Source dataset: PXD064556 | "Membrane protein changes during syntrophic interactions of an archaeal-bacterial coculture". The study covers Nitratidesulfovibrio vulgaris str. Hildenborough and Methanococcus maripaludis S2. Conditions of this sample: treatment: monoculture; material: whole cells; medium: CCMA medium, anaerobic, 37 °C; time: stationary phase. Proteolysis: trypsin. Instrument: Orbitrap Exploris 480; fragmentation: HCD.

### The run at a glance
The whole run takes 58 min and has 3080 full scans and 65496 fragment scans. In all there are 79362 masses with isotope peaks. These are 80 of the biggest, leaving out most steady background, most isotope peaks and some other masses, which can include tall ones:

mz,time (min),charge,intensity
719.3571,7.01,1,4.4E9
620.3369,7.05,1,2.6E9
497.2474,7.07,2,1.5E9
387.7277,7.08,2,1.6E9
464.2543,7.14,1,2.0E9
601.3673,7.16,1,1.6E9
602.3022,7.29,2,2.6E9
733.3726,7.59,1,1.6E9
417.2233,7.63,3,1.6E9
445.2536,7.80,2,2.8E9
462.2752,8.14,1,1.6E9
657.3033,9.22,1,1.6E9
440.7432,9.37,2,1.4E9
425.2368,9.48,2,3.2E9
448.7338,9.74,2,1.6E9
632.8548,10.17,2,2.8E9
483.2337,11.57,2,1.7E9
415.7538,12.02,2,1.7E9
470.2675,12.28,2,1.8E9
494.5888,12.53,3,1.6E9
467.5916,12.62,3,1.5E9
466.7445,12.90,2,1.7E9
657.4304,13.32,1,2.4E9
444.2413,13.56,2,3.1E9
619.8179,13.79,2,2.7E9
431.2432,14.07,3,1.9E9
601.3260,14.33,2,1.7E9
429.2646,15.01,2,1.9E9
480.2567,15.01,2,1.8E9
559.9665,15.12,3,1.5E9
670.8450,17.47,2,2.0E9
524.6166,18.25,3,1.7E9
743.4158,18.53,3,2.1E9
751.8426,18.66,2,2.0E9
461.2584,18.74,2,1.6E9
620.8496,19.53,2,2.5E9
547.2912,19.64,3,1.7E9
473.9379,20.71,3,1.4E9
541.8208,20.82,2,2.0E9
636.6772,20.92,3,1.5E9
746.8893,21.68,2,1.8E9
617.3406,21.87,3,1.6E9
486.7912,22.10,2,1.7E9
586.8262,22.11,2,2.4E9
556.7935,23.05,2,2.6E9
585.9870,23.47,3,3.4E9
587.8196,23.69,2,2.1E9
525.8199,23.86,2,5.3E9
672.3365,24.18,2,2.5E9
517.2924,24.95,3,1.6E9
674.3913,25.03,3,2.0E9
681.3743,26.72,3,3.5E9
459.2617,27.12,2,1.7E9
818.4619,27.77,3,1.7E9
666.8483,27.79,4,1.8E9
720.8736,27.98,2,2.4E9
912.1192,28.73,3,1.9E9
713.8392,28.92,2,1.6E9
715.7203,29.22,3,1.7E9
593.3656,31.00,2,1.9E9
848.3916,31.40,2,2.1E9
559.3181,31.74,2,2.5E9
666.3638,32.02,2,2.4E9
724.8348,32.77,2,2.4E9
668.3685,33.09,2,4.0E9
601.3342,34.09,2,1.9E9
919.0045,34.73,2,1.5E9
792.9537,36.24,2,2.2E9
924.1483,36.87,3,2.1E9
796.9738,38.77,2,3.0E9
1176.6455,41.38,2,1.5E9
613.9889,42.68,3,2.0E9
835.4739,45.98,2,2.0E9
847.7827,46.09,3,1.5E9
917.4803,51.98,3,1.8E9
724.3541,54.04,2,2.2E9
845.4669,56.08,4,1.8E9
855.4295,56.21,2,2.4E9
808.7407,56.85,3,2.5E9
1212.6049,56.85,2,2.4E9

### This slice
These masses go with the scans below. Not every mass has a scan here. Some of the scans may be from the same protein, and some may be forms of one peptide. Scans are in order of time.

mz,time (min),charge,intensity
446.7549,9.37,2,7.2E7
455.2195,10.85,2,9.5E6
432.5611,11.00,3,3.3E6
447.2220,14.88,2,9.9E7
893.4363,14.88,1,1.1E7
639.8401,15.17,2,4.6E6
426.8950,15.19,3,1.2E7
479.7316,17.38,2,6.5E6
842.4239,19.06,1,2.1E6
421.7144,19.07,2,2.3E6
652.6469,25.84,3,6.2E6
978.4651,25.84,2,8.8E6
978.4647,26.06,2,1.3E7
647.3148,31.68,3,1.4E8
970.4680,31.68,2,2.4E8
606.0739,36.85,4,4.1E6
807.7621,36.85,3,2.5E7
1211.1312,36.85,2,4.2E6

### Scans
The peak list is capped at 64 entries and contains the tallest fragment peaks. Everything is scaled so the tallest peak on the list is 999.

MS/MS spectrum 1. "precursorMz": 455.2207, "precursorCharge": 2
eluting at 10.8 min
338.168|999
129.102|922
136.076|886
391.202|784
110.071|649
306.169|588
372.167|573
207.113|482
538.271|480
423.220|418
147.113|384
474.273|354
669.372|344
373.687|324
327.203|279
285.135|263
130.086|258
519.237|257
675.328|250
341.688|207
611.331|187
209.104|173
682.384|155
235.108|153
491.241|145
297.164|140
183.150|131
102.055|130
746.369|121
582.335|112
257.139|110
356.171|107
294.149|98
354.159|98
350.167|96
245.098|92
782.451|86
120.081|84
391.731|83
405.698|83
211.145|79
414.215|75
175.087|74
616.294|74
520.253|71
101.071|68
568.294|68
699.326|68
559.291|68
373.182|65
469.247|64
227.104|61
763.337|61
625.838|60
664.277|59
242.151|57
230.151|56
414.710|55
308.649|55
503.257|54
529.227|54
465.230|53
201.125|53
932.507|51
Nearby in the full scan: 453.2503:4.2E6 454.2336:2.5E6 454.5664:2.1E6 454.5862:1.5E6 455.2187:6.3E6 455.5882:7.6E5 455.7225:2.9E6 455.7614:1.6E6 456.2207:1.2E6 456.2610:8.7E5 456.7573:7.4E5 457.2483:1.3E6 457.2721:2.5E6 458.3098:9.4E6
Explained peaks: 147.113 = y1, 294.149 = y2, 391.202 = y3, 538.271 = y4, 675.328 = y5, 338.168 = y5²⁺, 746.369 = y6, 373.687 = y6²⁺, 235.108 = b2, 372.167 = b3, 519.237 = b4, 616.294 = b5, 308.649 = b5²⁺, 129.102 = y1-H2O, 130.086 = y1-NH3, 230.151 = y2-CH4SO, 327.203 = y3-CH4SO, 474.273 = y4-CH4SO, 611.331 = y5-CH4SO, 306.169 = y5-CH4SO²⁺, 341.688 = y6-CH4SO²⁺, 354.159 = b3-H2O, 699.326 = b6-CH4SO, 207.113 = a2, 491.241 = a4, 423.220 = parent-CH4SO²⁺, 209.104 = int. AH, 245.098 = int. PM[Oxidation], 257.139 = int. HF-CO, 285.135 = int. HF, 356.171 = int. AHF, 529.227 = int. HFPM[Oxidation], 110.071 = immonium H, 120.081 = immonium F, 136.076 = immonium Y
Peptide call: YAHFPM[Oxidation]K
Confidence: confident, 99%
Protein: Large ribosomal subunit protein uL6 (rpl6, Q6LXD7)

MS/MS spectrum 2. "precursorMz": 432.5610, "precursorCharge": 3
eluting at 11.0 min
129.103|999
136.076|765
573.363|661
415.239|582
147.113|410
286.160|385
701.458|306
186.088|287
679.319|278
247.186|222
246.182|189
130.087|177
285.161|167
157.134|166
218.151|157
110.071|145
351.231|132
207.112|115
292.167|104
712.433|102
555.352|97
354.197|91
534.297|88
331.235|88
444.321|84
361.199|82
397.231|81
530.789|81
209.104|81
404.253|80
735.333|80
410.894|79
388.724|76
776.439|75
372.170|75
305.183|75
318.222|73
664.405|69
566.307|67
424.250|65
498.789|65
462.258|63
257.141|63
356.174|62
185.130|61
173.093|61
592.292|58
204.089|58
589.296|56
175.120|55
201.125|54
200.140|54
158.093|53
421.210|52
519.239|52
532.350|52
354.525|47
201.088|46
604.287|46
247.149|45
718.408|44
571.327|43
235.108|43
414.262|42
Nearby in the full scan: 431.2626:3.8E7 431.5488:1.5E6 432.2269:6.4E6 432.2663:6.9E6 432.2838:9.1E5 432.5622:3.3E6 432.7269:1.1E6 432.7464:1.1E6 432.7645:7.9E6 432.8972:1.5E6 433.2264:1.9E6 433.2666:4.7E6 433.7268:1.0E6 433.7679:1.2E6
Explained peaks: 147.113 = y1, 218.151 = y2, 305.183 = y3, 404.253 = y4, 532.350 = y5, 776.439 = y7, 388.724 = y7²⁺, 462.258 = y8²⁺, 530.789 = y9²⁺, 354.197 = y9³⁺, 566.307 = y10²⁺, 235.108 = b2, 372.170 = b3, 519.239 = b4, 129.103 = y1-H2O, 130.087 = y1-NH3, 200.140 = y2-H2O, 201.125 = y2-NH3, 498.789 = y9-CH4SO²⁺, 207.112 = a2, 410.894 = parent-CH4SO³⁺, 356.174 = int. AHF, 110.071 = immonium H, 136.076 = immonium Y
Peptide call: YAHFPM[Oxidation]KVSAK selected as M+1
Confidence: fairly confident, 90%
Could also be: YAHFP[Oxidation]MKVSAK selected as M+1, doubtful, 5%
Protein: Large ribosomal subunit protein uL6 (rpl6, Q6LXD7)

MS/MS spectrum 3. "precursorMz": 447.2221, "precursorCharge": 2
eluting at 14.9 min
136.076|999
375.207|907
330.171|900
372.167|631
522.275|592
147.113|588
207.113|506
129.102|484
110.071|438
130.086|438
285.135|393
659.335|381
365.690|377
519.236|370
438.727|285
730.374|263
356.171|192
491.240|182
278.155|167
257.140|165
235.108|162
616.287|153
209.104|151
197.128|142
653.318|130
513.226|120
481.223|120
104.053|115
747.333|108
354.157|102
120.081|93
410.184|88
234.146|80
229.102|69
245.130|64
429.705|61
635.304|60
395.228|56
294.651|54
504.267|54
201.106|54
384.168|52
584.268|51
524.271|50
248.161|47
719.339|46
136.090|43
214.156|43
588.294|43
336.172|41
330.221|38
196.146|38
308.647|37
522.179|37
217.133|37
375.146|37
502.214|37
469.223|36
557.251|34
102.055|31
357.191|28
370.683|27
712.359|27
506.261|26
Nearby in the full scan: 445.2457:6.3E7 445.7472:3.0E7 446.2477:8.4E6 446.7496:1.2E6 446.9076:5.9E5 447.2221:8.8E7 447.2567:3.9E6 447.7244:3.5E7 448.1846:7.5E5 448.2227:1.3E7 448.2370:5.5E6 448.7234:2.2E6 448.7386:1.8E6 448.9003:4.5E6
Against scan 1, this peptide measures about 16.00 Da lighter. Shared peaks include scan 1's b2, b3, b4, b5, b5²⁺ and y1. Shifted by that mass, divided by the ion's charge: that scan's y2 to 278.155, y3 to 375.207, y4 to 522.275, y5 to 659.335, y5²⁺ to 330.171.
Explained peaks: 147.113 = y1, 278.155 = y2, 375.207 = y3, 522.275 = y4, 659.335 = y5, 330.171 = y5²⁺, 730.374 = y6, 365.690 = y6²⁺, 235.108 = b2, 372.167 = b3, 519.236 = b4, 616.287 = b5, 308.647 = b5²⁺, 747.333 = b6, 129.102 = y1-H2O, 130.086 = y1-NH3, 504.267 = y4-H2O, 354.157 = b3-H2O, 207.113 = a2, 491.240 = a4, 588.294 = a5, 719.339 = a6, 201.106 = int. PM-CO, 209.104 = int. AH, 217.133 = int. FP-CO, 229.102 = int. PM, 245.130 = int. FP, 257.140 = int. HF-CO, 285.135 = int. HF, 356.171 = int. AHF, 513.226 = int. HFPM, 104.053 = immonium M, 110.071 = immonium H, 120.081 = immonium F, 136.076 = immonium Y
Peptide call: YAHFPMK
Confidence: confident, 99%
Protein: Large ribosomal subunit protein uL6 (rpl6, Q6LXD7)

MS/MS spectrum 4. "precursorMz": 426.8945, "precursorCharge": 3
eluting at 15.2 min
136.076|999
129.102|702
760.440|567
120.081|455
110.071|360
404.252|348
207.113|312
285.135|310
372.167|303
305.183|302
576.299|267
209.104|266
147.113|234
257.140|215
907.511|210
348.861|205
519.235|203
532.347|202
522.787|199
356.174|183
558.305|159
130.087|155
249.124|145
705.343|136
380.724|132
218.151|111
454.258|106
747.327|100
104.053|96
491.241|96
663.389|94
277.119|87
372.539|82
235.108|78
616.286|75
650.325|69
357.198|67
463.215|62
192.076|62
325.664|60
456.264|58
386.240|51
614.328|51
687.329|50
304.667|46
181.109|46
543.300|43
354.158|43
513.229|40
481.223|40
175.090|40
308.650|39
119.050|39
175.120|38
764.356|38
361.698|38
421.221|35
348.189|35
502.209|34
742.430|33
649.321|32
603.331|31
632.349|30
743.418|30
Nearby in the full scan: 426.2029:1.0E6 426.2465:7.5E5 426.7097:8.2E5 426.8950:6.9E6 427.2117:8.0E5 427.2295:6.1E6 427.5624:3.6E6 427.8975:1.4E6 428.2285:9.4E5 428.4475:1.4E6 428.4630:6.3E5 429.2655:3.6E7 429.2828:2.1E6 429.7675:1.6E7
Relative to scan 3, the neutral mass is about 385.23 Da heavier. Shared peaks include that scan's b2, b3, b4, b5, b5²⁺, b6 and y1. Moved by the same mass, divided by the ion's charge: that scan's y2 to 663.389 (y6 here), y3 to 760.440 (y7 here), y4 to 907.511 (y8 here), y5²⁺ to 522.787 (y9²⁺ here), y6²⁺ to 558.305 (y10²⁺ here).
Explained peaks: 147.113 = y1, 218.151 = y2, 305.183 = y3, 404.252 = y4, 532.347 = y5, 663.389 = y6, 760.440 = y7, 380.724 = y7²⁺, 907.511 = y8, 454.258 = y8²⁺, 522.787 = y9²⁺, 348.861 = y9³⁺, 558.305 = y10²⁺, 372.539 = y10³⁺, 235.108 = b2, 372.167 = b3, 519.235 = b4, 616.286 = b5, 308.650 = b5²⁺, 747.327 = b6, 129.102 = y1-H2O, 130.087 = y1-NH3, 386.240 = y4-H2O, 742.430 = y7-H2O, 743.418 = y7-NH3, 354.158 = b3-H2O, 207.113 = a2, 491.241 = a4, 421.221 = parent-NH3³⁺, 181.109 = int. AH-CO, 209.104 = int. AH, 257.140 = int. HF-CO, 285.135 = int. HF, 356.174 = int. AHF, 357.198 = int. PMK, 456.264 = int. PMKV, 513.229 = int. HFPM, 543.300 = int. PMKVS, 104.053 = immonium M, 110.071 = immonium H, 120.081 = immonium F, 136.076 = immonium Y
Peptide call: YAHFPMKVSAK
Confidence: confident, 99%
Protein: Large ribosomal subunit protein uL6 (rpl6, Q6LXD7)
Probable second peptide in the scan: FELDNSK (2+, m/z 426.71): 277.119 = b2, 348.189 = y3, 463.215 = y4, 576.299 = y5, 705.343 = y6

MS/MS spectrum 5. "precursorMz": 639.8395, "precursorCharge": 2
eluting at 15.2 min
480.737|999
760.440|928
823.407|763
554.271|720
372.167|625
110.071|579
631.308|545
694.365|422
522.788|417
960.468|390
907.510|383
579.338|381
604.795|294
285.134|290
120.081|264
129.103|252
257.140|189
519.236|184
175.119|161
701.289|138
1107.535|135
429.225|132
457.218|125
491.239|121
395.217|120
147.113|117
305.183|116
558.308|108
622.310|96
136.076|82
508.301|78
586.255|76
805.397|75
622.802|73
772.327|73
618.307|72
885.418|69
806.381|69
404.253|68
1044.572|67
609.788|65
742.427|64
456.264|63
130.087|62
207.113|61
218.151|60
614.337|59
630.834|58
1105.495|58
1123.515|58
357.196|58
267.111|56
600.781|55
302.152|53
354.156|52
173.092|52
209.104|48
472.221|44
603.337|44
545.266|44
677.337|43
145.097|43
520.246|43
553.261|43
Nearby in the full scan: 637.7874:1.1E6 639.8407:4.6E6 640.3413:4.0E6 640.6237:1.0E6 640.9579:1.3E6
Same neutral mass as scan 4, at another charge and at about the same time. The peaks in common include scan 4's y1, y2, y3, y4, y7, y8, y9²⁺ and y10²⁺.
Explained peaks: 147.113 = y1, 218.151 = y2, 305.183 = y3, 404.253 = y4, 760.440 = y7, 907.510 = y8, 1044.572 = y9, 522.788 = y9²⁺, 558.308 = y10²⁺, 372.167 = b3, 519.236 = b4, 129.103 = y1-H2O, 130.087 = y1-NH3, 742.427 = y7-H2O, 354.156 = b3-H2O, 207.113 = a2, 491.239 = a4, 630.834 = parent-H2O²⁺, 357.196 = int. PMK, 456.264 = int. PMKV, 614.337 = int. PMKVSA, 110.071 = immonium H, 120.081 = immonium F, 136.076 = immonium Y
Peptide call: YAHFPMKVSAK
Confidence: confident, 99%
Protein: Large ribosomal subunit protein uL6 (rpl6, Q6LXD7)

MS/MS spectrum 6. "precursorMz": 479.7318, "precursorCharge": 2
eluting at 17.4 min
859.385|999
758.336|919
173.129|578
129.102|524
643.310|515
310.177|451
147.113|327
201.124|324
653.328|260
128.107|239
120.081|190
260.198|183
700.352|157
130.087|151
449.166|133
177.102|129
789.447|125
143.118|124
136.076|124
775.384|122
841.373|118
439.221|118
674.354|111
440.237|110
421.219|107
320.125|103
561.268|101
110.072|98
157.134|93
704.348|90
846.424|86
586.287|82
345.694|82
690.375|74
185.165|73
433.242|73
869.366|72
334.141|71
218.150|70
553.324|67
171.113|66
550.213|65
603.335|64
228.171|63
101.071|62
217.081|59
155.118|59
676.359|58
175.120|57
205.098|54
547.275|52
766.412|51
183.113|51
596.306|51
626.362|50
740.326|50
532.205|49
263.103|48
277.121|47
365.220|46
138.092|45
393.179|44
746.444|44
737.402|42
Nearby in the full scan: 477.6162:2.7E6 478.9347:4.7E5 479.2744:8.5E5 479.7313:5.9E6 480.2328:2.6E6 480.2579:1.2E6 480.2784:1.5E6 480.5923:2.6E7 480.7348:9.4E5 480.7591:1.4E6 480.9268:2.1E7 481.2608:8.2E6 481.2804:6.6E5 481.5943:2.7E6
Explained peaks: 147.113 = y1, 310.177 = y2, 439.221 = y3, 586.287 = y4, 643.310 = y5, 758.336 = y6, 859.385 = y7, 201.124 = b2, 129.102 = y1-H2O, 130.087 = y1-NH3, 740.326 = y6-H2O, 841.373 = y7-H2O, 183.113 = b2-H2O, 173.129 = a2, 177.102 = int. GF-CO, 205.098 = int. GF, 217.081 = int. TD, 277.121 = int. FE, 320.125 = int. DGF, 334.141 = int. GFE, 449.166 = int. DGFE, 120.081 = immonium F, 136.076 = immonium Y
Peptide call: VTDGFEYK
Confidence: confident, 99%
Protein: Large ribosomal subunit protein uL6 (rpl6, Q6LXD7)

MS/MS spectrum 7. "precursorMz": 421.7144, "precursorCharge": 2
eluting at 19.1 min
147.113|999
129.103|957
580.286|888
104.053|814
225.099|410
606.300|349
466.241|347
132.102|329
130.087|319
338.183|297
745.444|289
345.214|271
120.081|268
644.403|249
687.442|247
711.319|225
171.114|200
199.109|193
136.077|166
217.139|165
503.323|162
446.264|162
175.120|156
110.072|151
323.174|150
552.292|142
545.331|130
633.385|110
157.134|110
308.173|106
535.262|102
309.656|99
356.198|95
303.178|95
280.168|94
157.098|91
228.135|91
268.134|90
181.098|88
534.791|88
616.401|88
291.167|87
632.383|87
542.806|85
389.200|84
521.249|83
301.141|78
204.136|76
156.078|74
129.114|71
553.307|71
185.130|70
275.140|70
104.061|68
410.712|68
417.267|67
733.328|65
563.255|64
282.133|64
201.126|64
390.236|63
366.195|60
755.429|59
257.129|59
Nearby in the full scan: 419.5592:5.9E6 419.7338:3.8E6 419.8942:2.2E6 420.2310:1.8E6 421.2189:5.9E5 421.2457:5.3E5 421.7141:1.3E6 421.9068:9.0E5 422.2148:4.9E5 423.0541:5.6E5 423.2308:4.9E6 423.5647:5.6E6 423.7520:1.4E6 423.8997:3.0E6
Explained peaks: 132.102 = y1, 225.099 = b2, 338.183 = b3, 466.241 = b4, 580.286 = b5, 711.319 = b6, 563.255 = b5-NH3, 282.133 = b5-NH3²⁺, 552.292 = a5, 104.053 = immonium M, 110.072 = immonium H
Peptide call: SHIQNMI
Confidence: fairly confident, 90%
Protein: Large ribosomal subunit protein uL6 (rpl6, Q6LXD7)

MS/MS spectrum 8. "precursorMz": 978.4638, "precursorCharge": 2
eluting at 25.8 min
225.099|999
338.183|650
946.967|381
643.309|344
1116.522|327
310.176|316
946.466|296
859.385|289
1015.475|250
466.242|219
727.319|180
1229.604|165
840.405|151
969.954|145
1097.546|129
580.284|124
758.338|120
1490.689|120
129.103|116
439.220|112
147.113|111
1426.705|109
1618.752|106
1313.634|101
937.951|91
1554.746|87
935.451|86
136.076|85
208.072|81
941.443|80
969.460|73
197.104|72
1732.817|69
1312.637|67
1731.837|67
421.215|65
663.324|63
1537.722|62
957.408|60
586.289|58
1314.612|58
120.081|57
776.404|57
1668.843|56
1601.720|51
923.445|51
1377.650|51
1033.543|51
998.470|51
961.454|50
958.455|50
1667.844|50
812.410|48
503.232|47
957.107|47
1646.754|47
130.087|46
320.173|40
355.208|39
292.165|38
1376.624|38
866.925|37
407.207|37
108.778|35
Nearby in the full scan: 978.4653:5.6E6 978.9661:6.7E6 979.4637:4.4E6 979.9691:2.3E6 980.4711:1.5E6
Relative to scan 6, this peptide measures about 997.46 Da heavier. The peaks in common include that scan's y1, y2, y3, y4, y5, y6 and y7.
Explained peaks: 147.113 = y1, 310.176 = y2, 439.220 = y3, 586.289 = y4, 643.309 = y5, 758.338 = y6, 859.385 = y7, 958.455 = y8, 1015.475 = y9, 1116.522 = y10, 1229.604 = y11, 1490.689 = y13, 1618.752 = y14, 1731.837 = y15, 225.099 = b2, 338.183 = b3, 466.242 = b4, 580.284 = b5, 727.319 = b6, 840.405 = b7, 998.470 = b9, 1097.546 = b10, 1646.754 = b15, 129.103 = y1-H2O, 130.087 = y1-NH3, 292.165 = y2-H2O, 1312.637 = y12-CH4SO, 1554.746 = y14-CH4SO, 1601.720 = y14-NH3, 320.173 = b3-H2O, 663.324 = b6-CH4SO, 776.404 = b7-CH4SO, 923.445 = b8-H2O, 1033.543 = b10-CH4SO, 197.104 = a2, 812.410 = a7, 946.466 = parent-CH4SO²⁺, 969.460 = parent-H2O²⁺, 969.954 = parent-NH3²⁺, 503.232 = int. IQNM[Oxidation], 120.081 = immonium F, 136.076 = immonium Y, 946.967 = parent-CH4SO²⁺ 13C, 1313.634 = y12-CH4SO 13C
Peptide call: SHIQNM[Oxidation]ITGVTDGFEYK
Confidence: confident, 99%
Protein: Large ribosomal subunit protein uL6 (rpl6, Q6LXD7)

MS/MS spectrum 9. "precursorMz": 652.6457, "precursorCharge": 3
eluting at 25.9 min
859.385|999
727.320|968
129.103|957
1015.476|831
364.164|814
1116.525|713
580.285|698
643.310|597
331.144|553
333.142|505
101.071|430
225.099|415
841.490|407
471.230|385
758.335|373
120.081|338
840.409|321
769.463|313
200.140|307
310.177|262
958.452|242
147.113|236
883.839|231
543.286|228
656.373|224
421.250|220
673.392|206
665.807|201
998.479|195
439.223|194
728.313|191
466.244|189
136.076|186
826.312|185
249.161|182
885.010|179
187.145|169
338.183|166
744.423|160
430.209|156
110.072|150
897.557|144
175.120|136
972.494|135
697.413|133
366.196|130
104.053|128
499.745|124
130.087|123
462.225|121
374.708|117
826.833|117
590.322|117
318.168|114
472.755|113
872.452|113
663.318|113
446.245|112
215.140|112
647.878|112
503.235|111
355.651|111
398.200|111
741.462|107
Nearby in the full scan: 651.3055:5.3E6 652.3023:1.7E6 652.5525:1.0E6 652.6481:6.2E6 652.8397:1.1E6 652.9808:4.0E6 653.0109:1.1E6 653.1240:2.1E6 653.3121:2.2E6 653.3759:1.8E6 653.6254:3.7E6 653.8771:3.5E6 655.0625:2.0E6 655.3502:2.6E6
Same neutral mass as scan 8, at another charge and at about the same time. Recurring here: scan 8's y2, y3, y5, y6, y7, y8, y9 and y10.
Explained peaks: 147.113 = y1, 310.177 = y2, 439.223 = y3, 643.310 = y5, 758.335 = y6, 859.385 = y7, 958.452 = y8, 1015.476 = y9, 1116.525 = y10, 225.099 = b2, 338.183 = b3, 466.244 = b4, 580.285 = b5, 727.320 = b6, 364.164 = b6²⁺, 840.409 = b7, 471.230 = b8²⁺, 998.479 = b9, 499.745 = b9²⁺, 129.103 = y1-H2O, 130.087 = y1-NH3, 663.318 = b6-CH4SO, 355.651 = b6-NH3²⁺, 462.225 = b8-H2O²⁺, 187.145 = int. IT-CO, 215.140 = int. IT, 101.071 = immonium Q, 104.053 = immonium M, 110.072 = immonium H, 120.081 = immonium F, 136.076 = immonium Y
Peptide call: SHIQNM[Oxidation]ITGVTDGFEYK
Confidence: confident, 99%
Protein: Large ribosomal subunit protein uL6 (rpl6, Q6LXD7)

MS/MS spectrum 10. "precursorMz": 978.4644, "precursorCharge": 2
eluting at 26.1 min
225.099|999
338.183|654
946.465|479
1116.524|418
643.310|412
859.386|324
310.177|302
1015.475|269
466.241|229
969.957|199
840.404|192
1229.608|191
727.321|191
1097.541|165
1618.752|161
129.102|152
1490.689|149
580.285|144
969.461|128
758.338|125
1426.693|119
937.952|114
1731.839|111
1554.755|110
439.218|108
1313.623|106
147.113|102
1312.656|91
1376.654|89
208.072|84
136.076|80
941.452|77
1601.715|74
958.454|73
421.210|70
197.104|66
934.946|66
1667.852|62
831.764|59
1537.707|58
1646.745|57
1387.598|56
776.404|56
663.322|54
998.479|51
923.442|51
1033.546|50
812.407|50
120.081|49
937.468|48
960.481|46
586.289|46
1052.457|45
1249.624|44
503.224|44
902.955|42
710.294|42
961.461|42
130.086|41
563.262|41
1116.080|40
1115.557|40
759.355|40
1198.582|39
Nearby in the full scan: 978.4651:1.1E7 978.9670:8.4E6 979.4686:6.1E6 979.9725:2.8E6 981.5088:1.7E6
The same neutral mass as scan 9, at another charge and at about the same time. The peaks in common include scan 9's y2, y3, y5, y6, y7, y8, y9 and y10.
Explained peaks: 147.113 = y1, 310.177 = y2, 439.218 = y3, 586.289 = y4, 643.310 = y5, 758.338 = y6, 859.386 = y7, 958.454 = y8, 1015.475 = y9, 1116.524 = y10, 1229.608 = y11, 1376.654 = y12, 1490.689 = y13, 1618.752 = y14, 1731.839 = y15, 934.946 = y16²⁺, 225.099 = b2, 338.183 = b3, 466.241 = b4, 580.285 = b5, 727.321 = b6, 840.404 = b7, 941.452 = b8, 998.479 = b9, 1097.541 = b10, 1198.582 = b11, 1313.623 = b12, 759.355 = b14²⁺, 1646.745 = b15, 129.102 = y1-H2O, 130.086 = y1-NH3, 421.210 = y3-H2O, 1426.693 = y13-CH4SO, 1554.755 = y14-CH4SO, 1601.715 = y14-NH3, 902.955 = y16-CH4SO²⁺, 563.262 = b5-NH3, 663.322 = b6-CH4SO, 710.294 = b6-NH3, 776.404 = b7-CH4SO, 923.442 = b8-H2O, 1033.546 = b10-CH4SO, 1249.624 = b12-CH4SO, 197.104 = a2, 812.407 = a7, 946.465 = parent-CH4SO²⁺, 969.461 = parent-H2O²⁺, 969.957 = parent-NH3²⁺, 120.081 = immonium F, 136.076 = immonium Y
Peptide call: SHIQNM[Oxidation]ITGVTDGFEYK
Confidence: confident, 99%
Protein: Large ribosomal subunit protein uL6 (rpl6, Q6LXD7)

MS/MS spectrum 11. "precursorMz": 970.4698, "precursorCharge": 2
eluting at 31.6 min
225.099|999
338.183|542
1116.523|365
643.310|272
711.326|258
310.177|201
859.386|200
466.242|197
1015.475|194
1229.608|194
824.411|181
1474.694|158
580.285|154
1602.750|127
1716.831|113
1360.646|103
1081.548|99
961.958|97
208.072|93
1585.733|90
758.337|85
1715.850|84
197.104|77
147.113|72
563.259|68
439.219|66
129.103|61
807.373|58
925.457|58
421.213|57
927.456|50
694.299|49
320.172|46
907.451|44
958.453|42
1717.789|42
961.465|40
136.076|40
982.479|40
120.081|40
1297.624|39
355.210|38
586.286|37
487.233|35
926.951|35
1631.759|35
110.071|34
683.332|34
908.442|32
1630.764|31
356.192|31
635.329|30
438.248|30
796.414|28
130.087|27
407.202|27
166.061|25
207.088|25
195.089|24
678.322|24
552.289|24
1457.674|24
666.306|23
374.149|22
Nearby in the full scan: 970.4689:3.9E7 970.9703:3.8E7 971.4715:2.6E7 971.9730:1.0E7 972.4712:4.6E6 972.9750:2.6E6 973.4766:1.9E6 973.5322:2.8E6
Compared with scan 8, the neutral mass is about 15.99 Da lighter. The peaks in common include scan 8's y4, y5, y6, y7, y8, y9, y10 and y11. Shifted by that mass: that scan's b6 to 711.326, b7 to 824.411, b9 to 982.479, b10 to 1081.548, b15 to 1630.764.
Explained peaks: 147.113 = y1, 310.177 = y2, 439.219 = y3, 586.286 = y4, 643.310 = y5, 758.337 = y6, 859.386 = y7, 958.453 = y8, 1015.475 = y9, 1116.523 = y10, 1229.608 = y11, 1360.646 = y12, 1474.694 = y13, 1602.750 = y14, 926.951 = y16²⁺, 225.099 = b2, 338.183 = b3, 466.242 = b4, 580.285 = b5, 711.326 = b6, 824.411 = b7, 925.457 = b8, 982.479 = b9, 1081.548 = b10, 1297.624 = b12, 1630.764 = b15, 129.103 = y1-H2O, 130.087 = y1-NH3, 421.213 = y3-H2O, 1457.674 = y13-NH3, 1585.733 = y14-NH3, 207.088 = b2-H2O, 320.172 = b3-H2O, 563.259 = b5-NH3, 694.299 = b6-NH3, 907.451 = b8-H2O, 197.104 = a2, 438.248 = a4, 552.289 = a5, 683.332 = a6, 796.414 = a7, 961.465 = parent-H2O²⁺, 961.958 = parent-NH3²⁺, 356.192 = int. IQN, 374.149 = int. QNM, 487.233 = int. IQNM, 110.071 = immonium H, 120.081 = immonium F, 136.076 = immonium Y, 927.456 = y16²⁺ 13C, 1631.759 = b15 13C
Peptide call: SHIQNMITGVTDGFEYK
Confidence: confident, 99%
Protein: Large ribosomal subunit protein uL6 (rpl6, Q6LXD7)

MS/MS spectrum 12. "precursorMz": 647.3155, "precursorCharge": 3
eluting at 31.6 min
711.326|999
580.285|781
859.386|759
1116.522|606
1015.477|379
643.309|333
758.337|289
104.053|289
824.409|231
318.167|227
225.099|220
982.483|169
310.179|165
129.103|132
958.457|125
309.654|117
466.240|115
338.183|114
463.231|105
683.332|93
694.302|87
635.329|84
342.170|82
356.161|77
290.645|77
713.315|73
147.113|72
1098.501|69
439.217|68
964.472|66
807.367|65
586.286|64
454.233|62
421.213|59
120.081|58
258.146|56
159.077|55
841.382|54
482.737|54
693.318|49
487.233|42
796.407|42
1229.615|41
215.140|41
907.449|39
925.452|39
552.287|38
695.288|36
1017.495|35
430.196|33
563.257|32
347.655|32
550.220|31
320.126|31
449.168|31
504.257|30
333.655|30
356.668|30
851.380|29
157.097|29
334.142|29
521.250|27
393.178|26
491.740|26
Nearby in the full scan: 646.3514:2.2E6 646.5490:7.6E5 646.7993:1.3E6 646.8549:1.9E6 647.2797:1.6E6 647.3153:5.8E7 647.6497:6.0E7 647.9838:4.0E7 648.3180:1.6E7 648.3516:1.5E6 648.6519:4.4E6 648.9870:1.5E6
Same neutral mass as scan 11, in a different charge state and at about the same time. Recurring here: that scan's y4, y5, y6, y7, y8, y9, y10 and y11.
Explained peaks: 147.113 = y1, 310.179 = y2, 439.217 = y3, 586.286 = y4, 643.309 = y5, 758.337 = y6, 859.386 = y7, 430.196 = y7²⁺, 958.457 = y8, 1015.477 = y9, 1116.522 = y10, 1229.615 = y11, 225.099 = b2, 338.183 = b3, 466.240 = b4, 580.285 = b5, 290.645 = b5²⁺, 711.326 = b6, 356.161 = b6²⁺, 824.409 = b7, 925.452 = b8, 463.231 = b8²⁺, 982.483 = b9, 491.740 = b9²⁺, 129.103 = y1-H2O, 421.213 = y3-H2O, 841.382 = y7-H2O, 1098.501 = y10-H2O, 563.257 = b5-NH3, 693.318 = b6-H2O, 694.302 = b6-NH3, 347.655 = b6-NH3²⁺, 907.449 = b8-H2O, 454.233 = b8-H2O²⁺, 964.472 = b9-H2O, 482.737 = b9-H2O²⁺, 552.287 = a5, 683.332 = a6, 157.097 = int. GV, 159.077 = int. TG, 215.140 = int. IT, 258.146 = int. TGV, 320.126 = int. DGF, 334.142 = int. GFE, 449.168 = int. DGFE, 487.233 = int. IQNM, 104.053 = immonium M, 120.081 = immonium F
Peptide call: SHIQNMITGVTDGFEYK
Confidence: confident, 99%
Protein: Large ribosomal subunit protein uL6 (rpl6, Q6LXD7)

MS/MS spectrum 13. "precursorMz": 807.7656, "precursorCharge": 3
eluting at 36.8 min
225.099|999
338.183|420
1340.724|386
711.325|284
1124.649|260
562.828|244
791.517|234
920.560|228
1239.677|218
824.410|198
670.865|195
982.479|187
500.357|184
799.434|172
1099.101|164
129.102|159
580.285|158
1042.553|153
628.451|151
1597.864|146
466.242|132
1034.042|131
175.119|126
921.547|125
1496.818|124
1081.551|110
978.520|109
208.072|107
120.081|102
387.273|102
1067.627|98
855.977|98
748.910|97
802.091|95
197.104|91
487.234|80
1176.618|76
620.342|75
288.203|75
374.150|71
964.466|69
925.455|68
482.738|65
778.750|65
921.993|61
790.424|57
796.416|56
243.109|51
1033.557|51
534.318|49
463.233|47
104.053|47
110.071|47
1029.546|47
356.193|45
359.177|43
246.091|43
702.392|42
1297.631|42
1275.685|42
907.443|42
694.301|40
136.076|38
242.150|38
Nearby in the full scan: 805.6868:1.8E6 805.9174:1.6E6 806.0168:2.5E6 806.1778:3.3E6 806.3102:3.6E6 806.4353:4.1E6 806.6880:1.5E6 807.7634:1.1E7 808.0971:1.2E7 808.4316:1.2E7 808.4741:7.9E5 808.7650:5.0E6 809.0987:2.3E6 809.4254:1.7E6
Relative to scan 11, the neutral mass is about 481.35 Da heavier. Recurring here: that scan's b4, b5, b6, b7, b8, b9, b10 and b12. Shifted by that mass: scan 11's y1 to 628.451 (y5 here), y2 to 791.517 (y6 here), y3 to 920.560 (y7 here), y4 to 1067.627 (y8 here), y5 to 1124.649 (y9 here).
Explained peaks: 175.119 = y1, 288.203 = y2, 387.273 = y3, 500.357 = y4, 628.451 = y5, 791.517 = y6, 920.560 = y7, 1067.627 = y8, 534.318 = y8²⁺, 1124.649 = y9, 562.828 = y9²⁺, 1239.677 = y10, 620.342 = y10²⁺, 1340.724 = y11, 670.865 = y11²⁺, 1496.818 = y13, 748.910 = y13²⁺, 1597.864 = y14, 799.434 = y14²⁺, 855.977 = y15²⁺, 978.520 = y17²⁺, 1042.553 = y18²⁺, 778.750 = y20³⁺, 225.099 = b2, 338.183 = b3, 466.242 = b4, 580.285 = b5, 711.325 = b6, 824.410 = b7, 925.455 = b8, 463.233 = b8²⁺, 982.479 = b9, 1081.551 = b10, 1297.631 = b12, 790.424 = y14-H2O²⁺, 1034.042 = y18-NH3²⁺, 694.301 = b6-NH3, 907.443 = b8-H2O, 964.466 = b9-H2O, 482.738 = b9-H2O²⁺, 197.104 = a2, 796.416 = a7, 802.091 = parent-NH3³⁺, 242.150 = int. IQ, 243.109 = int. QN, 246.091 = int. NM, 356.193 = int. IQN, 359.177 = int. NMI, 374.150 = int. QNM, 487.234 = int. IQNM, 104.053 = immonium M, 110.071 = immonium H, 120.081 = immonium F, 136.076 = immonium Y
Peptide call: SHIQNMITGVTDGFEYKLVIR
Confidence: confident, 99%
Protein: Large ribosomal subunit protein uL6 (rpl6, Q6LXD7)

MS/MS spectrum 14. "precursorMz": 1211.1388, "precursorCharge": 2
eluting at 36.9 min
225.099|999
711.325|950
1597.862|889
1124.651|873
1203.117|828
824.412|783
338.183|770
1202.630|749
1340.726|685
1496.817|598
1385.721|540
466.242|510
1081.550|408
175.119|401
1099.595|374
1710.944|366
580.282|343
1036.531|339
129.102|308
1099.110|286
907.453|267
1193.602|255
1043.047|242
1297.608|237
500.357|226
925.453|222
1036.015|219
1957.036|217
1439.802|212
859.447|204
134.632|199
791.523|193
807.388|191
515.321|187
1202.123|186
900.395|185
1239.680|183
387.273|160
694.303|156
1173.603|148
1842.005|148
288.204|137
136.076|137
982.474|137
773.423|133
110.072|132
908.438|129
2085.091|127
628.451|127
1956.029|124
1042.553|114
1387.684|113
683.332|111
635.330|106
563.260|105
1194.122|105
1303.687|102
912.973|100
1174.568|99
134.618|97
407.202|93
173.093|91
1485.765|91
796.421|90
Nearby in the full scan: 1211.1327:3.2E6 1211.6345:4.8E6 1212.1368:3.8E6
Same neutral mass as scan 13, at another charge and at about the same time. Shared peaks include scan 13's y5, y6, y9, y10, y11, y13, y14 and y18²⁺.
Explained peaks: 175.119 = y1, 288.204 = y2, 387.273 = y3, 500.357 = y4, 628.451 = y5, 791.523 = y6, 1124.651 = y9, 1239.680 = y10, 1340.726 = y11, 1439.802 = y12, 1496.817 = y13, 1597.862 = y14, 1710.944 = y15, 1842.005 = y16, 1956.029 = y17, 1042.553 = y18²⁺, 225.099 = b2, 338.183 = b3, 466.242 = b4, 580.282 = b5, 711.325 = b6, 824.412 = b7, 925.453 = b8, 982.474 = b9, 1081.550 = b10, 563.260 = b5-NH3, 694.303 = b6-NH3, 807.388 = b7-NH3, 907.453 = b8-H2O, 908.438 = b8-NH3, 683.332 = a6, 796.421 = a7, 1202.123 = parent-H2O²⁺, 1202.630 = parent-NH3²⁺, 110.072 = immonium H, 136.076 = immonium Y, 1043.047 = y18²⁺ 13C, 1957.036 = y17 13C
Peptide call: SHIQNMITGVTDGFEYKLVIR
Confidence: confident, 99%
Protein: Large ribosomal subunit protein uL6 (rpl6, Q6LXD7)

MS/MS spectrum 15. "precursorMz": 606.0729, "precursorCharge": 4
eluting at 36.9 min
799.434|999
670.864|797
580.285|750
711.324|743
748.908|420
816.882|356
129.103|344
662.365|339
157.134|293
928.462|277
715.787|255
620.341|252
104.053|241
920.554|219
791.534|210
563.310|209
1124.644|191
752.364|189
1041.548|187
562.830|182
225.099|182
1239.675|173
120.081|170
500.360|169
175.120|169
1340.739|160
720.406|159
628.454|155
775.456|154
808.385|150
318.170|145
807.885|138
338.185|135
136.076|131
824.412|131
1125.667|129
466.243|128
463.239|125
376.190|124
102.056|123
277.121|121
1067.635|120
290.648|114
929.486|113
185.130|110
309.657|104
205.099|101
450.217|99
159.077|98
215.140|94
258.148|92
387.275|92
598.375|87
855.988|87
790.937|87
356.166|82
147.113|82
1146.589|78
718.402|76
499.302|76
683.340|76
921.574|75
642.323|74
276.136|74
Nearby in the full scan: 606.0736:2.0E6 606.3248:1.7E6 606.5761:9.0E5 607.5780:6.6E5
The same neutral mass as scan 14, in a different charge state and at about the same time. The peaks in common include that scan's b7, y1, y3, y4, y5, y9, y10 and y11.
Explained peaks: 175.120 = y1, 387.275 = y3, 500.360 = y4, 628.454 = y5, 920.554 = y7, 1067.635 = y8, 1124.644 = y9, 562.830 = y9²⁺, 1239.675 = y10, 620.341 = y10²⁺, 1340.739 = y11, 670.864 = y11²⁺, 720.406 = y12²⁺, 748.908 = y13²⁺, 799.434 = y14²⁺, 855.988 = y15²⁺, 225.099 = b2, 338.185 = b3, 466.243 = b4, 580.285 = b5, 290.648 = b5²⁺, 711.324 = b6, 356.166 = b6²⁺, 824.412 = b7, 463.239 = b8²⁺, 159.077 = int. TG, 205.099 = int. GF, 215.140 = int. IT, 258.148 = int. TGV, 277.121 = int. FE, 102.056 = immonium E, 104.053 = immonium M, 120.081 = immonium F, 136.076 = immonium Y
Peptide call: SHIQNMITGVTDGFEYKLVIR
Confidence: confident, 99%
Protein: Large ribosomal subunit protein uL6 (rpl6, Q6LXD7)

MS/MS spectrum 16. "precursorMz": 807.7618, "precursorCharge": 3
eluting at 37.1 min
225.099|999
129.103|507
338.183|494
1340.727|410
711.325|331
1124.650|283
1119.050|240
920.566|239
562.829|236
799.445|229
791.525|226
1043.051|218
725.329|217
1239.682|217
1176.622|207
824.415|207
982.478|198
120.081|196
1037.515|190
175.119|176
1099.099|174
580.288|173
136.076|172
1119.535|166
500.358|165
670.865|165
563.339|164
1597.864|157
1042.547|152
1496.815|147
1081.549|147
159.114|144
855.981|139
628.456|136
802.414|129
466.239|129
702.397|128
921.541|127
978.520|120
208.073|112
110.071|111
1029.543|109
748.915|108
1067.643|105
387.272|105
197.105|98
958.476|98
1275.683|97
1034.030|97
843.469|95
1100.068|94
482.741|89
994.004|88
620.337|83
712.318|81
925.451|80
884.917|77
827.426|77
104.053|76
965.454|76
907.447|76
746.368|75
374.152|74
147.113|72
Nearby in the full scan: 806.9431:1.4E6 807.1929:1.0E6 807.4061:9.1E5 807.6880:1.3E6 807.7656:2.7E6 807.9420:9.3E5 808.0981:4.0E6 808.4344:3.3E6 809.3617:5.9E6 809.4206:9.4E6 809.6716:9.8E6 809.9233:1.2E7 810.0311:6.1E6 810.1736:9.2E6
Same neutral mass as scan 14, in a different charge state and at about the same time. Shared peaks include scan 14's y5, y6, y9, y10, y11, y13, y14 and y18²⁺.
Explained peaks: 175.119 = y1, 387.272 = y3, 500.358 = y4, 628.456 = y5, 791.525 = y6, 920.566 = y7, 1067.643 = y8, 1124.650 = y9, 562.829 = y9²⁺, 1239.682 = y10, 620.337 = y10²⁺, 1340.727 = y11, 670.865 = y11²⁺, 1496.815 = y13, 748.915 = y13²⁺, 1597.864 = y14, 799.445 = y14²⁺, 855.981 = y15²⁺, 978.520 = y17²⁺, 1042.547 = y18²⁺, 1099.099 = y19²⁺, 225.099 = b2, 338.183 = b3, 466.239 = b4, 580.288 = b5, 711.325 = b6, 824.415 = b7, 925.451 = b8, 982.478 = b9, 1081.549 = b10, 1034.030 = y18-NH3²⁺, 907.447 = b8-H2O, 965.454 = b9-NH3, 482.741 = b9-H2O²⁺, 197.105 = a2, 374.152 = int. QNM, 104.053 = immonium M, 110.071 = immonium H, 120.081 = immonium F, 136.076 = immonium Y, 1043.051 = y18²⁺ 13C
Peptide call: SHIQNMITGVTDGFEYKLVIR
Confidence: confident, 99%
Protein: Large ribosomal subunit protein uL6 (rpl6, Q6LXD7)

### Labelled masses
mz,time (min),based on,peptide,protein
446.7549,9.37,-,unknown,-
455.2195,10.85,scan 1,YAHFPM[Oxidation]K,rpl6
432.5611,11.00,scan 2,YAHFPM[Oxidation]KVSAK selected as M+1 (site uncertain),rpl6
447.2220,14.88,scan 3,YAHFPMK,rpl6
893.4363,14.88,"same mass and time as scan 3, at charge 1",YAHFPMK,rpl6
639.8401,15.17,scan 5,YAHFPMKVSAK,rpl6
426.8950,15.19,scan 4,YAHFPMKVSAK,rpl6
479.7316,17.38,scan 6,VTDGFEYK,rpl6
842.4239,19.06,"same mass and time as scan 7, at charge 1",SHIQNMI,rpl6
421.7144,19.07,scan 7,SHIQNMI,rpl6
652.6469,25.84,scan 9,SHIQNM[Oxidation]ITGVTDGFEYK,rpl6
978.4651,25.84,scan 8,SHIQNM[Oxidation]ITGVTDGFEYK,rpl6
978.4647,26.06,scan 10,SHIQNM[Oxidation]ITGVTDGFEYK,rpl6
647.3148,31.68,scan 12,SHIQNMITGVTDGFEYK,rpl6
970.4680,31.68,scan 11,SHIQNMITGVTDGFEYK,rpl6
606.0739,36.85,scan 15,SHIQNMITGVTDGFEYKLVIR,rpl6
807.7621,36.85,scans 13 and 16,SHIQNMITGVTDGFEYKLVIR,rpl6
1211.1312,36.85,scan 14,SHIQNMITGVTDGFEYKLVIR,rpl6

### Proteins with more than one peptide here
- Scans 1, 2, 3, 4, 5, 6, 7, 8, 9, 10, 11, 12, 13, 14, 15 and 16: 6 peptides of Large ribosomal subunit protein uL6 (rpl6, Q6LXD7). These scans cover residues 73-104 of its 182 residues.